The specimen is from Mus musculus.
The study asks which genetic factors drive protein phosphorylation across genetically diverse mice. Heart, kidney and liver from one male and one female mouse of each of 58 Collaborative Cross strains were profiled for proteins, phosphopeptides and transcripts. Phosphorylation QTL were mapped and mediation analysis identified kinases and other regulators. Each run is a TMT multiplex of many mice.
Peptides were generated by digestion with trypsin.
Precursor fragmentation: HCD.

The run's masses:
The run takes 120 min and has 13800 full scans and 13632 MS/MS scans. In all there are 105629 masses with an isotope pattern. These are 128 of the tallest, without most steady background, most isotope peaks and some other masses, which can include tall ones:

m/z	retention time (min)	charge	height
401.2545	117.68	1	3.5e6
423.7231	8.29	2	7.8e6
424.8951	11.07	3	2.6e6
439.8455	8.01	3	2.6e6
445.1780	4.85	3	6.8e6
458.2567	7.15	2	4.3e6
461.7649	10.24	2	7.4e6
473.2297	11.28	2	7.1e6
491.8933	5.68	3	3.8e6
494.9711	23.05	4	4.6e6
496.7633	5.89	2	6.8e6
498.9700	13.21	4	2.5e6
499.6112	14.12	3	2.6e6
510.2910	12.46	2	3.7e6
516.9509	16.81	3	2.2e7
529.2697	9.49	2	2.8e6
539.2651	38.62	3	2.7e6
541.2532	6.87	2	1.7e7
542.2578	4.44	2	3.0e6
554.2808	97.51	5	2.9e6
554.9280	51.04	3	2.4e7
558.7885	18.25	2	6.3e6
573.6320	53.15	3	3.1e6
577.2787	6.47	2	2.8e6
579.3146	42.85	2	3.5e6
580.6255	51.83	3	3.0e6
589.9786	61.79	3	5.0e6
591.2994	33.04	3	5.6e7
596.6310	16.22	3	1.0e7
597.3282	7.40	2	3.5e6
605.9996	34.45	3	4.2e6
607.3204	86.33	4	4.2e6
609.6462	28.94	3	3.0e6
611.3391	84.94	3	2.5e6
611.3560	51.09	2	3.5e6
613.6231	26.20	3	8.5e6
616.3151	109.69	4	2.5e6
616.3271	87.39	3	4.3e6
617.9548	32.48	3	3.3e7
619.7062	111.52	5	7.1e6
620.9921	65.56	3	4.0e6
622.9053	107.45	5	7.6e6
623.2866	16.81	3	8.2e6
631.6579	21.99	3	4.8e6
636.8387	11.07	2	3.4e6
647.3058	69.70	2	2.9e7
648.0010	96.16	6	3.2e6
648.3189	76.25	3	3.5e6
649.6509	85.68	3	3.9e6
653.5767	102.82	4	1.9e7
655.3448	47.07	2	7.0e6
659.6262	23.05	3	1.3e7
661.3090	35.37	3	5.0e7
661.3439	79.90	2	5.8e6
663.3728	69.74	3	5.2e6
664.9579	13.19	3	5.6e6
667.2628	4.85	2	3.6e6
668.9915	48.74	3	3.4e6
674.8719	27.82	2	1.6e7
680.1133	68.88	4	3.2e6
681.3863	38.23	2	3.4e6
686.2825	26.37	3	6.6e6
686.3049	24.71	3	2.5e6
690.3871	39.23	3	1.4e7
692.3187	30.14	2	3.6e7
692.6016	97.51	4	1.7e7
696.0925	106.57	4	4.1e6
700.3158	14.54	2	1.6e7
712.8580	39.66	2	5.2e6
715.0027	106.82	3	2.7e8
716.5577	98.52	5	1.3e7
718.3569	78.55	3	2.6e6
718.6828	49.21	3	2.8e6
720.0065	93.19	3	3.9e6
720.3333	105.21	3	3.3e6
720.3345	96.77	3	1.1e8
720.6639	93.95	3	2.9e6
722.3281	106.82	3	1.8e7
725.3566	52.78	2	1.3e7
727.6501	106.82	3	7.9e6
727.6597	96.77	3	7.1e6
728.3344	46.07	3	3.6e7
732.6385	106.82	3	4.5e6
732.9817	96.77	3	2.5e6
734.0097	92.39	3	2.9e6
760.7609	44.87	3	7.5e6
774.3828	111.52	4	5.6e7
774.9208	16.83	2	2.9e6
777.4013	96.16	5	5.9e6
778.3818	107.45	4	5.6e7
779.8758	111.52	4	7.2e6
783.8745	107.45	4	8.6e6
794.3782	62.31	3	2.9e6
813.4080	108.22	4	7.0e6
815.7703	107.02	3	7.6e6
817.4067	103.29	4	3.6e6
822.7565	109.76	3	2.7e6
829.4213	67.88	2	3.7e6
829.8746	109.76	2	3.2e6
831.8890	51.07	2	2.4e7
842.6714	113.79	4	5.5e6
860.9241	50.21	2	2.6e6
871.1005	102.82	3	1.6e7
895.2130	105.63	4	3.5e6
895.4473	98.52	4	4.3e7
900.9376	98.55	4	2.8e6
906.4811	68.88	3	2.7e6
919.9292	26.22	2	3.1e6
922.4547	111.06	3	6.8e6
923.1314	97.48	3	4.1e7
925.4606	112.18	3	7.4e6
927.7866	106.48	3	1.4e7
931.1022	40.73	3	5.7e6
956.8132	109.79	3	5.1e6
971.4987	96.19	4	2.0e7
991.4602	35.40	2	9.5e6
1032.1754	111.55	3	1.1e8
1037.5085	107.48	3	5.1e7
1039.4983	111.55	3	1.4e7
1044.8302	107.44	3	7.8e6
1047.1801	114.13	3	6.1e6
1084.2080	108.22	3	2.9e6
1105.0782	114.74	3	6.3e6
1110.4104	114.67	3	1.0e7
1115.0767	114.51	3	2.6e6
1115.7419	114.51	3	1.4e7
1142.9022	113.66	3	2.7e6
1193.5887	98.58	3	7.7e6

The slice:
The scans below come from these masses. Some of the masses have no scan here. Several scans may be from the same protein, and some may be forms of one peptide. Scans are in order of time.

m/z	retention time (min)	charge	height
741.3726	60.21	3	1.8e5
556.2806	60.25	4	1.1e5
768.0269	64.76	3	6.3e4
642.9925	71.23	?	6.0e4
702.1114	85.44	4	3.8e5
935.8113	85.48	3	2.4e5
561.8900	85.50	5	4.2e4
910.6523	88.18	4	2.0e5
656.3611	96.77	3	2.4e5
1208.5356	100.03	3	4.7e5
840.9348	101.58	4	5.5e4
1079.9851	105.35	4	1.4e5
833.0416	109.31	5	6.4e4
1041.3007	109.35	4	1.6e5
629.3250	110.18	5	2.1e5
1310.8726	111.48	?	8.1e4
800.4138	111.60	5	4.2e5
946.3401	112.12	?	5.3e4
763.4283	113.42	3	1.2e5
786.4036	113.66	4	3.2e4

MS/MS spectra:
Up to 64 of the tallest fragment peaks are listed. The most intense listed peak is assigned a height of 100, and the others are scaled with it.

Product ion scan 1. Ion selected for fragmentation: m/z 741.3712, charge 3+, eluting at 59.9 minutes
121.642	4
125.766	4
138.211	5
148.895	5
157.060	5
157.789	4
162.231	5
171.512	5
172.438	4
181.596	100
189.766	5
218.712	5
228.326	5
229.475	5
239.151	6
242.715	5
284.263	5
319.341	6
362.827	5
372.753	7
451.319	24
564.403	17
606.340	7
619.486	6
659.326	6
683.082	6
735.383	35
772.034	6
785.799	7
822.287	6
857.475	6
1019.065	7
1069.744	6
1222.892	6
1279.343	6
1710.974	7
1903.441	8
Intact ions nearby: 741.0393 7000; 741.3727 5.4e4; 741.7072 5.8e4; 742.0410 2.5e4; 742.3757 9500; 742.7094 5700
Sequence: [TMTpro]-ATEEPS[Phospho]GTGSDELIK[TMTpro] [0.35]; or [TMTpro]-ATEEPSGTGS[Phospho]DELIK[TMTpro] [0.35]; or [TMTpro]-ATEEPSGT[Phospho]GSDELIK[TMTpro] [0.15]
Protein: Caveolae-associated protein 1 (Cavin1, O54724)
Peak assignments (first sequence):
- 735.383: b4
- 451.319: y1
- 564.403: y2
- 606.340: b3

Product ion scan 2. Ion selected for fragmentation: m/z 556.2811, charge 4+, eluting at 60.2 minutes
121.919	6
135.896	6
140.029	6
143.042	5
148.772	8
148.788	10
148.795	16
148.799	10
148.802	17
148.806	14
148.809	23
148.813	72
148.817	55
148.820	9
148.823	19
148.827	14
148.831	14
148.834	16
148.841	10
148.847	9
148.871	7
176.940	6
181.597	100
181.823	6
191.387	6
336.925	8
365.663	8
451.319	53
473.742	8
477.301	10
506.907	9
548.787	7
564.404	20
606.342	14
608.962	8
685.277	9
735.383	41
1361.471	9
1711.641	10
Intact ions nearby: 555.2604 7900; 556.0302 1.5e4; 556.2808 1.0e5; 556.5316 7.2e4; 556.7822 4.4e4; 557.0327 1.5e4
Sequence: [TMTpro]-ATEEPS[Phospho]GTGSDELIK[TMTpro] [0.40]; or [TMTpro]-ATEEPSGTGS[Phospho]DELIK[TMTpro] [0.30]; or [TMTpro]-ATEEPSGT[Phospho]GSDELIK[TMTpro] [0.20]
Protein: Caveolae-associated protein 1 (Cavin1, O54724)
Peak assignments (first sequence):
- 451.319: y1
- 735.383: b4
- 564.404: y2
- 606.342: b3
- 477.301: b2

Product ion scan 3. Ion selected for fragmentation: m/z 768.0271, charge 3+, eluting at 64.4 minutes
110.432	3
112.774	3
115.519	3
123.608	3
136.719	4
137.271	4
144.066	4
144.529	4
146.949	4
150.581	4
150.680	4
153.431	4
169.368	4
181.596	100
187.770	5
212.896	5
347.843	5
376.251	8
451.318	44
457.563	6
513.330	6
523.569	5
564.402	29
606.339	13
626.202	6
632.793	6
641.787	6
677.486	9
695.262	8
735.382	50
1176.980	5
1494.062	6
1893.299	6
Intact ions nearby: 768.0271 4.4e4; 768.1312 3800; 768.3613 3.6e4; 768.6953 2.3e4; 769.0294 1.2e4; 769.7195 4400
Sequence: [TMTpro]-ATEEPS[Phospho]GTGS[Phospho]DELIK[TMTpro] [0.45]; or [TMTpro]-ATEEPS[Phospho]GT[Phospho]GSDELIK[TMTpro] [0.20]; or [TMTpro]-ATEEPSGT[Phospho]GS[Phospho]DELIK[TMTpro] [0.20]
Protein: Caveolae-associated protein 1 (Cavin1, O54724)
Peak assignments (first sequence):
- 735.382: b4
- 451.318: y1
- 564.402: y2
- 606.339: b3
- 677.486: y3
- 376.251: b1

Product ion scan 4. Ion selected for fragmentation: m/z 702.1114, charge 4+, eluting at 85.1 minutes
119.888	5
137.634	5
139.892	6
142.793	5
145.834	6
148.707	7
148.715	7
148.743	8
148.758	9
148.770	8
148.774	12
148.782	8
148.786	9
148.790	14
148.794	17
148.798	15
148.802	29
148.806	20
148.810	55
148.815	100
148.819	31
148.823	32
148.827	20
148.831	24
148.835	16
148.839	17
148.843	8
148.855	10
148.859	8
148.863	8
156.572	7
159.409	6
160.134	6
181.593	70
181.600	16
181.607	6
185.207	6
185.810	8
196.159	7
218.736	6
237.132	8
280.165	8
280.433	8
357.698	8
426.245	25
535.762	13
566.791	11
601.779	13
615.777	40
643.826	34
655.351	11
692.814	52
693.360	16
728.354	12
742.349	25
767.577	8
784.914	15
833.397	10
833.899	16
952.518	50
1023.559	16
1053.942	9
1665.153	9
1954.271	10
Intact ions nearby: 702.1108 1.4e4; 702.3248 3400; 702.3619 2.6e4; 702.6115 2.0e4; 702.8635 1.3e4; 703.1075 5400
Sequence: [TMTpro]-RLS[Phospho]EEAC[Carbamidomethyl]PGVLSVAPTVTQPPGR [0.90]
Protein: A-kinase anchor protein 1, mitochondrial (Akap1, O08715)
Peak assignments:
- 692.814: b9^2+
- 952.518: y9
- 615.777: b7^2+
- 643.826: b9-H3PO4^2+
- 426.245: y4
- 742.349: b10^2+
- 1023.559: y10
- 833.899: b12-NH3^2+
- 693.360: b10-H3PO4^2+
- 535.762: b6^2+
- 566.791: b7-H3PO4^2+
- 655.351: y6
- 833.397: b12-H2O^2+

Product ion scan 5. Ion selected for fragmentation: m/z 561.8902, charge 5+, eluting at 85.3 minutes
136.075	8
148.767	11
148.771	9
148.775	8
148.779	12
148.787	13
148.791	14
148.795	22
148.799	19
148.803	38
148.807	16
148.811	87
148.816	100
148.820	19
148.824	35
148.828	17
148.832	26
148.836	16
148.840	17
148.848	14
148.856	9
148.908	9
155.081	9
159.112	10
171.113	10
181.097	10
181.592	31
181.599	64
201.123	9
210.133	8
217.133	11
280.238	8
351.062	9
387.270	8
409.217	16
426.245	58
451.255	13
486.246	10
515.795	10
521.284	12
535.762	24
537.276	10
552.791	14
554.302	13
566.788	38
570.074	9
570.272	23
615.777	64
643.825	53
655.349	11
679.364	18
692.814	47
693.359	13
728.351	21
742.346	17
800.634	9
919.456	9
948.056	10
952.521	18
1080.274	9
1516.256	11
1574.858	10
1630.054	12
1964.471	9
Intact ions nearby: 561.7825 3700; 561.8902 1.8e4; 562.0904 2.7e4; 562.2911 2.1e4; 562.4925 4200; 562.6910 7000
The same neutral mass as scan 4, in a different charge state and at about the same time. The peaks in common include scan 4's b6^2+, b7^2+, b9^2+, b10^2+, y4, y6 and y9.
Sequence: [TMTpro]-RLS[Phospho]EEAC[Carbamidomethyl]PGVLSVAPTVTQPPGR [0.90]
Protein: A-kinase anchor protein 1, mitochondrial (Akap1, O08715)
Peak assignments:
- 615.777: b7^2+
- 426.245: y4
- 643.825: b9-H3PO4^2+
- 692.814: b9^2+
- 566.788: b7-H3PO4^2+
- 535.762: b6^2+
- 952.521: y9
- 742.346: b10^2+
- 409.217: y4-NH3
- 451.255: b5-H3PO4^2+
- 693.359: b10-H3PO4^2+
- 554.302: y5
- 655.349: y6
- 537.276: y5-NH3

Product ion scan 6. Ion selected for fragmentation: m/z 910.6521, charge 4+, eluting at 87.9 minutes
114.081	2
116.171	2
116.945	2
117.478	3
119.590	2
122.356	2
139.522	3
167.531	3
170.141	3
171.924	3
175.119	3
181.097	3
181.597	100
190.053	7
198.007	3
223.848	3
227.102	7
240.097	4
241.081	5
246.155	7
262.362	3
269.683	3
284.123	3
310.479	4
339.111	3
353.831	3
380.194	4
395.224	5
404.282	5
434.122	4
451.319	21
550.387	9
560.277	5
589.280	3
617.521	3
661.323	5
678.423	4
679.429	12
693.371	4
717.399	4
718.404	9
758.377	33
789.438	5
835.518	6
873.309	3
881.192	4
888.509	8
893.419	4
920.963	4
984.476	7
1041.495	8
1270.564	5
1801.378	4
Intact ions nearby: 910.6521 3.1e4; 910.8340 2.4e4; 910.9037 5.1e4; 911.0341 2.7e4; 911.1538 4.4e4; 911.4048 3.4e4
Sequence: [Acetyl]-M[Oxidation]EDVTLHIVERPYSGFPDAS[Phospho]SEGPEPTQGEAR [0.40]; or [Acetyl]-M[Oxidation]EDVTLHIVERPYSGFPDASS[Phospho]EGPEPTQGEAR [0.35]; or [Acetyl]-M[Oxidation]EDVT[Phospho]LHIVERPYSGFPDASSEGPEPTQGEAR [0.05]; or [Acetyl]-M[Oxidation]EDVTLHIVERPYS[Phospho]GFPDASSEGPEPTQGEAR [0.05]
Protein: Caveolae-associated protein 1 (Cavin1, O54724)
Peak assignments (first sequence):
- 758.377: y7
- 1041.495: y10
- 246.155: y2
- 984.476: y9
- 190.053: b1
- 560.277: y5
- 661.323: y6
- 893.419: b15^2+
- 434.122: b3
- 284.123: PDA internal
- 175.119: y1

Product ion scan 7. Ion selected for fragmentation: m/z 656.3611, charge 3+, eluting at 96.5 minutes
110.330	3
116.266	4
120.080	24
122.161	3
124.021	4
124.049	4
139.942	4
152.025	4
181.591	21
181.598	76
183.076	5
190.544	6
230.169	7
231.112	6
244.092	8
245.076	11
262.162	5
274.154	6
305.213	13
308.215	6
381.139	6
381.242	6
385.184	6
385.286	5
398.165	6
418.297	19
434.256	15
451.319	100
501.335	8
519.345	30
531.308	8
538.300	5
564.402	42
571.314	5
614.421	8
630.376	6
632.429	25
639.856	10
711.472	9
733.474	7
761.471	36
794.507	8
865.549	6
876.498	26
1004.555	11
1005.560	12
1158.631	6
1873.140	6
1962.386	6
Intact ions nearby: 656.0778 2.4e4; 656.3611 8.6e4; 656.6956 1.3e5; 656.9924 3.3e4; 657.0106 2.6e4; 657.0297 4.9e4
Sequence: [TMTpro]-LTLEDQAT[Phospho]FIK[TMTpro] [0.99]
Protein: Dystroglycan 1 (Dag1, Q62165)
Peak assignments:
- 451.319: y1
- 564.402: y2
- 761.471: b4
- 519.345: b2
- 876.498: b5
- 632.429: b3
- 120.080: imm(F)
- 418.297: b1
- 305.213: cleaved tag
- 1005.560: b6 isotope
- 1004.555: b6
- 245.076: ED internal
- 711.472: y3
- 244.092: DQ internal
- 501.335: b2-H2O
- 614.421: b3-H2O
- 794.507: y4-H3PO4
- 733.474: a4
- 1158.631: b8-H3PO4
- 865.549: y5-H3PO4

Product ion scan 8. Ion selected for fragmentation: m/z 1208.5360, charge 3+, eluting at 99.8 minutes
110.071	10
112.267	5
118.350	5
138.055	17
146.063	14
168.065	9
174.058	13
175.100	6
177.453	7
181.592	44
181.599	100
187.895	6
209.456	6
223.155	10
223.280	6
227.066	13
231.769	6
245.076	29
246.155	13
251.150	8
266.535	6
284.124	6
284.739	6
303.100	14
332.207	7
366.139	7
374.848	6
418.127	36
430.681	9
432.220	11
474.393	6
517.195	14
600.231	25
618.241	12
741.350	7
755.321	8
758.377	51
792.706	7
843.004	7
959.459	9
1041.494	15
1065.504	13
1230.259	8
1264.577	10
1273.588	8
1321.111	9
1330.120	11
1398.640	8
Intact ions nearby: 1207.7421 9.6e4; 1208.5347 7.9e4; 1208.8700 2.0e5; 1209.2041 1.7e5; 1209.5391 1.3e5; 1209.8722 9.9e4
Sequence: [Acetyl]-MEDVTLHIVERPYS[Phospho]GFPDASSEGPEPTQGEAR [0.25]; or [Acetyl]-MEDVTLHIVERPYSGFPDASS[Phospho]EGPEPTQGEAR [0.25]; or [Acetyl]-MEDVTLHIVERPYSGFPDAS[Phospho]SEGPEPTQGEAR [0.25]; or [Acetyl]-MEDVTLHIVERPY[Phospho]SGFPDASSEGPEPTQGEAR [0.05]
Protein: Caveolae-associated protein 1 (Cavin1, O54724)
Peak assignments (first sequence):
- 758.377: y7
- 418.127: b3
- 600.231: b5-H2O
- 1041.494: y10
- 146.063: a1
- 517.195: b4
- 303.100: b2
- 246.155: y2
- 174.058: b1
- 618.241: b5
- 432.220: y4
- 110.071: imm(H)
- 741.350: y7-NH3
- 284.124: PDA internal

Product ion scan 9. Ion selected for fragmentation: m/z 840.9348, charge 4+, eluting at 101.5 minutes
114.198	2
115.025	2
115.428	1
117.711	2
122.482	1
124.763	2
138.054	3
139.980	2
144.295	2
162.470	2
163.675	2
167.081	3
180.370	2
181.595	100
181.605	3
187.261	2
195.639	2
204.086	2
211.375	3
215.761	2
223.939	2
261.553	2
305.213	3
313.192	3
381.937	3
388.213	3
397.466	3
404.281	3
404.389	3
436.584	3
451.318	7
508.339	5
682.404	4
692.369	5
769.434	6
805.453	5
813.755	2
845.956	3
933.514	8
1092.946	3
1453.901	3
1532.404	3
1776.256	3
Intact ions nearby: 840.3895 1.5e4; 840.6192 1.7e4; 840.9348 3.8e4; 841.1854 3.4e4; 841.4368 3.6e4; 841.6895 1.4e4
Sequence: [TMTpro]-NIC[Carbamidomethyl]IQPSTLAST[Phospho]PPVDESLALSSSGK[TMTpro] [0.35]; or [TMTpro]-NIC[Carbamidomethyl]IQPS[Phospho]TLASTPPVDESLALSSSGK[TMTpro] [0.20]; or [TMTpro]-NIC[Carbamidomethyl]IQPSTLAS[Phospho]TPPVDESLALSSSGK[TMTpro] [0.15]; or [TMTpro]-NIC[Carbamidomethyl]IQPST[Phospho]LASTPPVDESLALSSSGK[TMTpro] [0.10]
Protein: Muscular LMNA-interacting protein (Mlip, Q5FW52)
Peak assignments (first sequence):
- 933.514: b5
- 451.318: y1
- 769.434: y5
- 508.339: y2
- 692.369: b3
- 805.453: b4
- 682.404: y4
- 845.956: y14^2+
- 305.213: cleaved tag

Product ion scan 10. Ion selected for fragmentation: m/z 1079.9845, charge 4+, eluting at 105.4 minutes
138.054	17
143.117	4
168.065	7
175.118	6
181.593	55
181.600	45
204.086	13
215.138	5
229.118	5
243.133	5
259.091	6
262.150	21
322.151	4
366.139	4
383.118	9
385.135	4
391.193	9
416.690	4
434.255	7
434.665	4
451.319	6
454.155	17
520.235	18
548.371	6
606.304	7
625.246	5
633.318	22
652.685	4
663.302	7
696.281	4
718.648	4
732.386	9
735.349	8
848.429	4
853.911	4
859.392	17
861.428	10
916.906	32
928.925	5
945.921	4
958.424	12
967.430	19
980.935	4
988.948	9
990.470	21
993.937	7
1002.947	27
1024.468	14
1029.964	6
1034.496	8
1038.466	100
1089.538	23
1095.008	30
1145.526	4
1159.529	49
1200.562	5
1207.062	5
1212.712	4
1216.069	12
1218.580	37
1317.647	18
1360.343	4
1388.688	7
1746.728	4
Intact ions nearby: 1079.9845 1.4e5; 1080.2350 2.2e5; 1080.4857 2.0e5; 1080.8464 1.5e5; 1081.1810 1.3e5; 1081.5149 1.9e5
Sequence: [TMTpro]-EGDELGEGERPEDDTAAIELSS[Phospho]DEAVEVEEVIEESR [0.65]; or [TMTpro]-EGDELGEGERPEDDTAAIELS[Phospho]SDEAVEVEEVIEESR [0.35]
Protein: Caveolae-associated protein 1 (Cavin1, O54724)
Peak assignments (first sequence):
- 1038.466: b17^2+
- 1159.529: b19^2+
- 1218.580: y10
- 916.906: b14^2+
- 1095.008: b18^2+
- 1002.947: b16^2+
- 1089.538: y9
- 633.318: y5
- 262.150: y2
- 990.470: y8
- 967.430: b15^2+
- 1317.647: y11
- 520.235: y4
- 859.392: b13^2+
- 1216.069: b20^2+
- 958.424: b15-H2O^2+
- 861.428: y7
- 391.193: y3
- 732.386: y6
- 1034.496: b7
- 735.349: b4
- 993.937: b16-H2O^2+
- 1388.688: y12
- 606.304: b3
- 434.255: b1
- 175.118: y1
- 259.091: EE internal
- 1207.062: b20-H2O^2+
- 243.133: EL internal
- 229.118: VE internal
- 215.138: EL-CO internal
- 1200.562: y10-H2O
- 848.429: b5

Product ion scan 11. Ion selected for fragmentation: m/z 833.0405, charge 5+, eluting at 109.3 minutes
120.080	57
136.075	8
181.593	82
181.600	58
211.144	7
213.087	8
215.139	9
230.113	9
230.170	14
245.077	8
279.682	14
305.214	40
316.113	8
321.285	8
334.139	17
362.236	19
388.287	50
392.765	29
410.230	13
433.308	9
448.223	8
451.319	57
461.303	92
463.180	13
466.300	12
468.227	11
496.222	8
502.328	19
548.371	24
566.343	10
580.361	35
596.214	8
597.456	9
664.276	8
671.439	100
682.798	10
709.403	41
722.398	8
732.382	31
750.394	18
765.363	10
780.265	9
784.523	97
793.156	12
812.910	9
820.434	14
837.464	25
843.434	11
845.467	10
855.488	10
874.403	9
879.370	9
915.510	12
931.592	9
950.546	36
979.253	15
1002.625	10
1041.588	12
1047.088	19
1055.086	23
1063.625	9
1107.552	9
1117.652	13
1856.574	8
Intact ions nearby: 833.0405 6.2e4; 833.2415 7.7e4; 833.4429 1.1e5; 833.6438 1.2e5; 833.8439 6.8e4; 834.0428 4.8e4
Sequence: [TMTpro]-GVPIIFADELDDSK[TMTpro]PPPSSS[Phospho]M[Oxidation]PLILQEEK[TMTpro] [0.35]; or [TMTpro]-GVPIIFADELDDSK[TMTpro]PPPS[Phospho]SSM[Oxidation]PLILQEEK[TMTpro] [0.30]; or [TMTpro]-GVPIIFADELDDSK[TMTpro]PPPSS[Phospho]SM[Oxidation]PLILQEEK[TMTpro] [0.30]
Protein: Dystroglycan 1 (Dag1, Q62165)
Peak assignments (first sequence):
- 671.439: b4
- 784.523: b5
- 461.303: b2
- 451.319: y1
- 120.080: imm(F)
- 709.403: y3
- 305.214: cleaved tag
- 950.546: y5
- 580.361: y2
- 837.464: y4
- 1055.086: b14^2+
- 362.236: b1
- 750.394: DDSK[TMTpro] internal
- 334.139: FAD internal
- 820.434: y4-NH3
- 463.180: FADE internal
- 1117.652: b8
- 410.230: y4-H2O^2+
- 1002.625: b7
- 931.592: b6
- 1063.625: y6
- 433.308: a2
- 316.113: ADE internal
- 245.077: DE internal
- 211.144: PI internal

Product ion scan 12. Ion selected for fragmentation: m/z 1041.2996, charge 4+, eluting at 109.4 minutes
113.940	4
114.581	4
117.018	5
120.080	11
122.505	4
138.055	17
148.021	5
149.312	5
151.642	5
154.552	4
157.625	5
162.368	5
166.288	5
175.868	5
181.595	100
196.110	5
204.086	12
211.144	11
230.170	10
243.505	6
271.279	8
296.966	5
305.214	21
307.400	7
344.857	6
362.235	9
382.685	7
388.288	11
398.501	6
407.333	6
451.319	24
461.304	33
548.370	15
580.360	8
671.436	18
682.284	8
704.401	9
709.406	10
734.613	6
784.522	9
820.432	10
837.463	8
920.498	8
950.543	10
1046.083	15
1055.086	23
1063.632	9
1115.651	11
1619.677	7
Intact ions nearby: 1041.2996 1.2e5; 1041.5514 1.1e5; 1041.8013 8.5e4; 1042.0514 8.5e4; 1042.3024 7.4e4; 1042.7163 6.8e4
Sequence: [TMTpro]-GVPIIFADELDDSK[TMTpro]PPPS[Phospho]SSM[Oxidation]PLILQEEK[TMTpro] via the M+1 peak [0.25]; or [TMTpro]-GVPIIFADELDDSK[TMTpro]PPPSSS[Phospho]M[Oxidation]PLILQEEK[TMTpro] via the M+1 peak [0.25]; or [TMTpro]-GVPIIFADELDDSK[TMTpro]PPPSS[Phospho]SM[Oxidation]PLILQEEK[TMTpro] via the M+1 peak [0.25]; or [TMTpro]-GVPIIFADELDDS[Phospho]K[TMTpro]PPPSSSM[Oxidation]PLILQEEK[TMTpro] via the M+1 peak [0.15]
Protein: Dystroglycan 1 (Dag1, Q62165)
Peak assignments (first sequence):
- 461.304: b2
- 451.319: y1
- 1055.086: b14^2+
- 305.214: cleaved tag
- 671.436: b4
- 1046.083: b14-H2O^2+
- 120.080: imm(F)
- 820.432: y4-NH3
- 709.406: y3
- 950.543: y5
- 362.235: b1
- 1063.632: y6
- 784.522: b5
- 580.360: y2
- 837.463: y4

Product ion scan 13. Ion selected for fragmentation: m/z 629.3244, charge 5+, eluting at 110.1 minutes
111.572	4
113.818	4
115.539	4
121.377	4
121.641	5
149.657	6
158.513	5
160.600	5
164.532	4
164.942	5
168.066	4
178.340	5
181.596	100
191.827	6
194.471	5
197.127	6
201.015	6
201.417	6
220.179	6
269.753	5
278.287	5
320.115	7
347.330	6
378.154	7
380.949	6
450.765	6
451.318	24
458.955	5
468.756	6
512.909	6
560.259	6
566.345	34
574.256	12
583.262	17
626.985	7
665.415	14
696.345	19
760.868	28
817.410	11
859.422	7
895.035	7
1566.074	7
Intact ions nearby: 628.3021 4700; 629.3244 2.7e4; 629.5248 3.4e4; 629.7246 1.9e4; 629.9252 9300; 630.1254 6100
Sequence: [TMTpro]-GSS[Phospho]PDVHTLLEITEESDAVLVDK[TMTpro] [0.70]; or [TMTpro]-GS[Phospho]SPDVHTLLEITEESDAVLVDK[TMTpro] [0.15]
Protein: Caveolae-associated protein 1 (Cavin1, O54724)
Peak assignments (first sequence):
- 566.345: y2
- 760.868: b11^2+
- 451.318: y1
- 696.345: b10^2+
- 583.262: b8^2+
- 665.415: y3
- 574.256: b8-H2O^2+
- 817.410: b12^2+

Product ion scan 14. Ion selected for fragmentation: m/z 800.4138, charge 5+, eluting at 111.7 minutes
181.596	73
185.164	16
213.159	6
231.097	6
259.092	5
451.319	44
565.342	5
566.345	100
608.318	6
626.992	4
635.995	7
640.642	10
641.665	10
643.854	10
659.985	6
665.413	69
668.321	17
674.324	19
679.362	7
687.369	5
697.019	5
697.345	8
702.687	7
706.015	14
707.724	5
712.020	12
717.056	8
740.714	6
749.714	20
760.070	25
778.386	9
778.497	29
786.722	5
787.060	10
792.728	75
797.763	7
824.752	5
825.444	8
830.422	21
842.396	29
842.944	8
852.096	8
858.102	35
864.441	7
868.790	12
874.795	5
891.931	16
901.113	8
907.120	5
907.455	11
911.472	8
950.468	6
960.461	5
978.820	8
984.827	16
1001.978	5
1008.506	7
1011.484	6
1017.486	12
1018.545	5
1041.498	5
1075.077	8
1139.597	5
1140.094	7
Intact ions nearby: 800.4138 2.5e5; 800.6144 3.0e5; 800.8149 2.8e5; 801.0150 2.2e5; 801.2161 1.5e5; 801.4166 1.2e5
Sequence: [TMTpro]-GEATDLLRGS[Phospho]SPDVHTLLEITEESDAVLVDK[TMTpro] [0.45]; or [TMTpro]-GEATDLLRGSS[Phospho]PDVHTLLEITEESDAVLVDK[TMTpro] [0.35]; or [TMTpro]-GEAT[Phospho]DLLRGSSPDVHTLLEITEESDAVLVDK[TMTpro] [0.20]
Protein: Caveolae-associated protein 1 (Cavin1, O54724)
Peak assignments (first sequence):
- 566.345: y2
- 792.728: b19^3+
- 665.413: y3
- 451.319: y1
- 778.497: y4
- 842.396: b13^2+
- 830.422: b20^3+
- 749.714: b18^3+
- 674.324: b16^3+
- 185.164: VL-CO internal
- 891.931: b14^2+
- 712.020: b17^3+
- 1017.486: b25^3+
- 907.455: b22^3+ isotope
- 643.854: b10-H3PO4^2+
- 640.642: b15^3+
- 778.386: b5
- 842.944: b14-H3PO4^2+
- 911.472: b15-H3PO4^2+
- 1075.077: b18-H3PO4^2+
- 1140.094: b19-H3PO4^2+ isotope
- 231.097: TE internal
- 213.159: VL internal
- 1018.545: b17-H3PO4^2+
- 1001.978: b16-H2O^2+
- 960.461: b15^2+
- 687.369: b11-H3PO4^2+
- 1139.597: b19-H3PO4^2+
- 907.120: b22^3+
- 259.092: EE internal

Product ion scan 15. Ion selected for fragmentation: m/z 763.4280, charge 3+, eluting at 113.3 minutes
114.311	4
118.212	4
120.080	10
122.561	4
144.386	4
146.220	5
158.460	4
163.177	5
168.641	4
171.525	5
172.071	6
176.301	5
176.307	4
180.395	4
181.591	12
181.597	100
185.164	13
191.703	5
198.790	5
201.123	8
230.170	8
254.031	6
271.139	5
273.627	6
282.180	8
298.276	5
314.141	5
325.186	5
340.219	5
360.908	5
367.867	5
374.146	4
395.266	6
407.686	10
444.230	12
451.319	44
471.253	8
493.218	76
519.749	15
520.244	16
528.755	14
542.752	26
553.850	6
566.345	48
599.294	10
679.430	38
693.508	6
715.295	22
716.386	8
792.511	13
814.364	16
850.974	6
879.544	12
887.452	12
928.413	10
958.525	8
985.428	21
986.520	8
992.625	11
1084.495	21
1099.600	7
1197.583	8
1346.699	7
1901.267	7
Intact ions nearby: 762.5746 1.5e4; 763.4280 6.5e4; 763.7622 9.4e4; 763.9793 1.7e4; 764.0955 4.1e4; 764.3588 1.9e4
Sequence: [TMTpro]-S[Phospho]DQVNGVLVLSLLDK[TMTpro] [0.99]
Protein: Caveolae-associated protein 1 (Cavin1, O54724)
Peak assignments:
- 566.345: y2
- 451.319: y1
- 679.430: y3
- 715.295: b3
- 985.428: b6
- 1084.495: b7
- 814.364: b4
- 792.511: y4
- 879.544: y5
- 887.452: b6-H3PO4
- 992.625: y6
- 928.413: b5
- 1197.583: b8
- 716.386: b4-H3PO4
- 986.520: b7-H3PO4
- 1099.600: b8-H3PO4
- 271.139: VNG internal
- 340.219: y3^2+

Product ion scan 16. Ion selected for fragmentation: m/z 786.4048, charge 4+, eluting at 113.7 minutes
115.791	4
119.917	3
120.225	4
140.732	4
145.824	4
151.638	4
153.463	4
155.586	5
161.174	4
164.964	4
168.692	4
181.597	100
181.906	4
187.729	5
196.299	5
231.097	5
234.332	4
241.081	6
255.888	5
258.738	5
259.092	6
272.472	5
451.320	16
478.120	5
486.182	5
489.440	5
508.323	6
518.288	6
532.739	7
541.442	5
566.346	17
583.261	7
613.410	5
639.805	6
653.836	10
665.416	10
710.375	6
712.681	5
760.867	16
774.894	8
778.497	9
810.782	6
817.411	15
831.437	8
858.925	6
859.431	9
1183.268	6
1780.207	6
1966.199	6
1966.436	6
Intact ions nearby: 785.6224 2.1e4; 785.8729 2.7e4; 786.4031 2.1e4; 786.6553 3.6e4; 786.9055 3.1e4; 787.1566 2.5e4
Sequence: [TMTpro]-GSS[Phospho]PDVHTLLEITEESDAVLVDK[TMTpro] [0.80]; or [TMTpro]-GS[Phospho]SPDVHTLLEITEESDAVLVDK[TMTpro] [0.15]
Protein: Caveolae-associated protein 1 (Cavin1, O54724)
Peak assignments (first sequence):
- 566.346: y2
- 760.867: b11^2+
- 451.320: y1
- 817.411: b12^2+
- 665.416: y3
- 778.497: y4
- 859.431: b13-H2O^2+ isotope
- 532.739: b7^2+
- 583.261: b8^2+
- 518.288: b3-H3PO4
- 639.805: b9^2+
- 858.925: b13-H2O^2+

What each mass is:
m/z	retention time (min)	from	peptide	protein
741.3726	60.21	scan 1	[TMTpro]-ATEEPS[Phospho]GTGSDELIK[TMTpro] (site uncertain)	Cavin1
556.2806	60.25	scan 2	[TMTpro]-ATEEPS[Phospho]GTGSDELIK[TMTpro] (site uncertain)	Cavin1
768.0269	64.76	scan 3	[TMTpro]-ATEEPS[Phospho]GTGS[Phospho]DELIK[TMTpro] (site uncertain)	Cavin1
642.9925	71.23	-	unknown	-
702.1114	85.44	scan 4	[TMTpro]-RLS[Phospho]EEAC[Carbamidomethyl]PGVLSVAPTVTQPPGR	Akap1
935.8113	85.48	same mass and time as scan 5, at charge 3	[TMTpro]-RLS[Phospho]EEAC[Carbamidomethyl]PGVLSVAPTVTQPPGR	Akap1
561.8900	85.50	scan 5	[TMTpro]-RLS[Phospho]EEAC[Carbamidomethyl]PGVLSVAPTVTQPPGR	Akap1
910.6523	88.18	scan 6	[Acetyl]-M[Oxidation]EDVTLHIVERPYSGFPDAS[Phospho]SEGPEPTQGEAR (site uncertain)	Cavin1
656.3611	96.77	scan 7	[TMTpro]-LTLEDQAT[Phospho]FIK[TMTpro]	Dag1
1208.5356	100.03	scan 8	[Acetyl]-MEDVTLHIVERPYS[Phospho]GFPDASSEGPEPTQGEAR (site uncertain)	Cavin1
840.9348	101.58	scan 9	[TMTpro]-NIC[Carbamidomethyl]IQPSTLAST[Phospho]PPVDESLALSSSGK[TMTpro] (site uncertain)	Mlip
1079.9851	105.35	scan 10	[TMTpro]-EGDELGEGERPEDDTAAIELSS[Phospho]DEAVEVEEVIEESR (site uncertain)	Cavin1
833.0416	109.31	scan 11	[TMTpro]-GVPIIFADELDDSK[TMTpro]PPPSSS[Phospho]M[Oxidation]PLILQEEK[TMTpro] (site uncertain)	Dag1
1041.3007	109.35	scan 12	[TMTpro]-GVPIIFADELDDSK[TMTpro]PPPS[Phospho]SSM[Oxidation]PLILQEEK[TMTpro] via the M+1 peak (site uncertain)	Dag1
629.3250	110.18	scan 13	[TMTpro]-GSS[Phospho]PDVHTLLEITEESDAVLVDK[TMTpro] (site uncertain)	Cavin1
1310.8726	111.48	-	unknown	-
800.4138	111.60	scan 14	[TMTpro]-GEATDLLRGS[Phospho]SPDVHTLLEITEESDAVLVDK[TMTpro] (site uncertain)	Cavin1
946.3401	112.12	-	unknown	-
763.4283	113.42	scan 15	[TMTpro]-S[Phospho]DQVNGVLVLSLLDK[TMTpro]	Cavin1
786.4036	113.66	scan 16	[TMTpro]-GSS[Phospho]PDVHTLLEITEESDAVLVDK[TMTpro] (site uncertain)	Cavin1

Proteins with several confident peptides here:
- Scans 1, 2, 3, 6, 8, 10, 13, 14, 15 and 16: 6 peptides of Caveolae-associated protein 1 (Cavin1, O54724). These scans cover residues 1-62, 184-219 and 358-388 of its 392 residues.
- Scans 7, 11 and 12: 2 peptides of Dystroglycan 1 (Dag1, Q62165). These scans cover residues 781-791 and 793-821 of its 893 residues.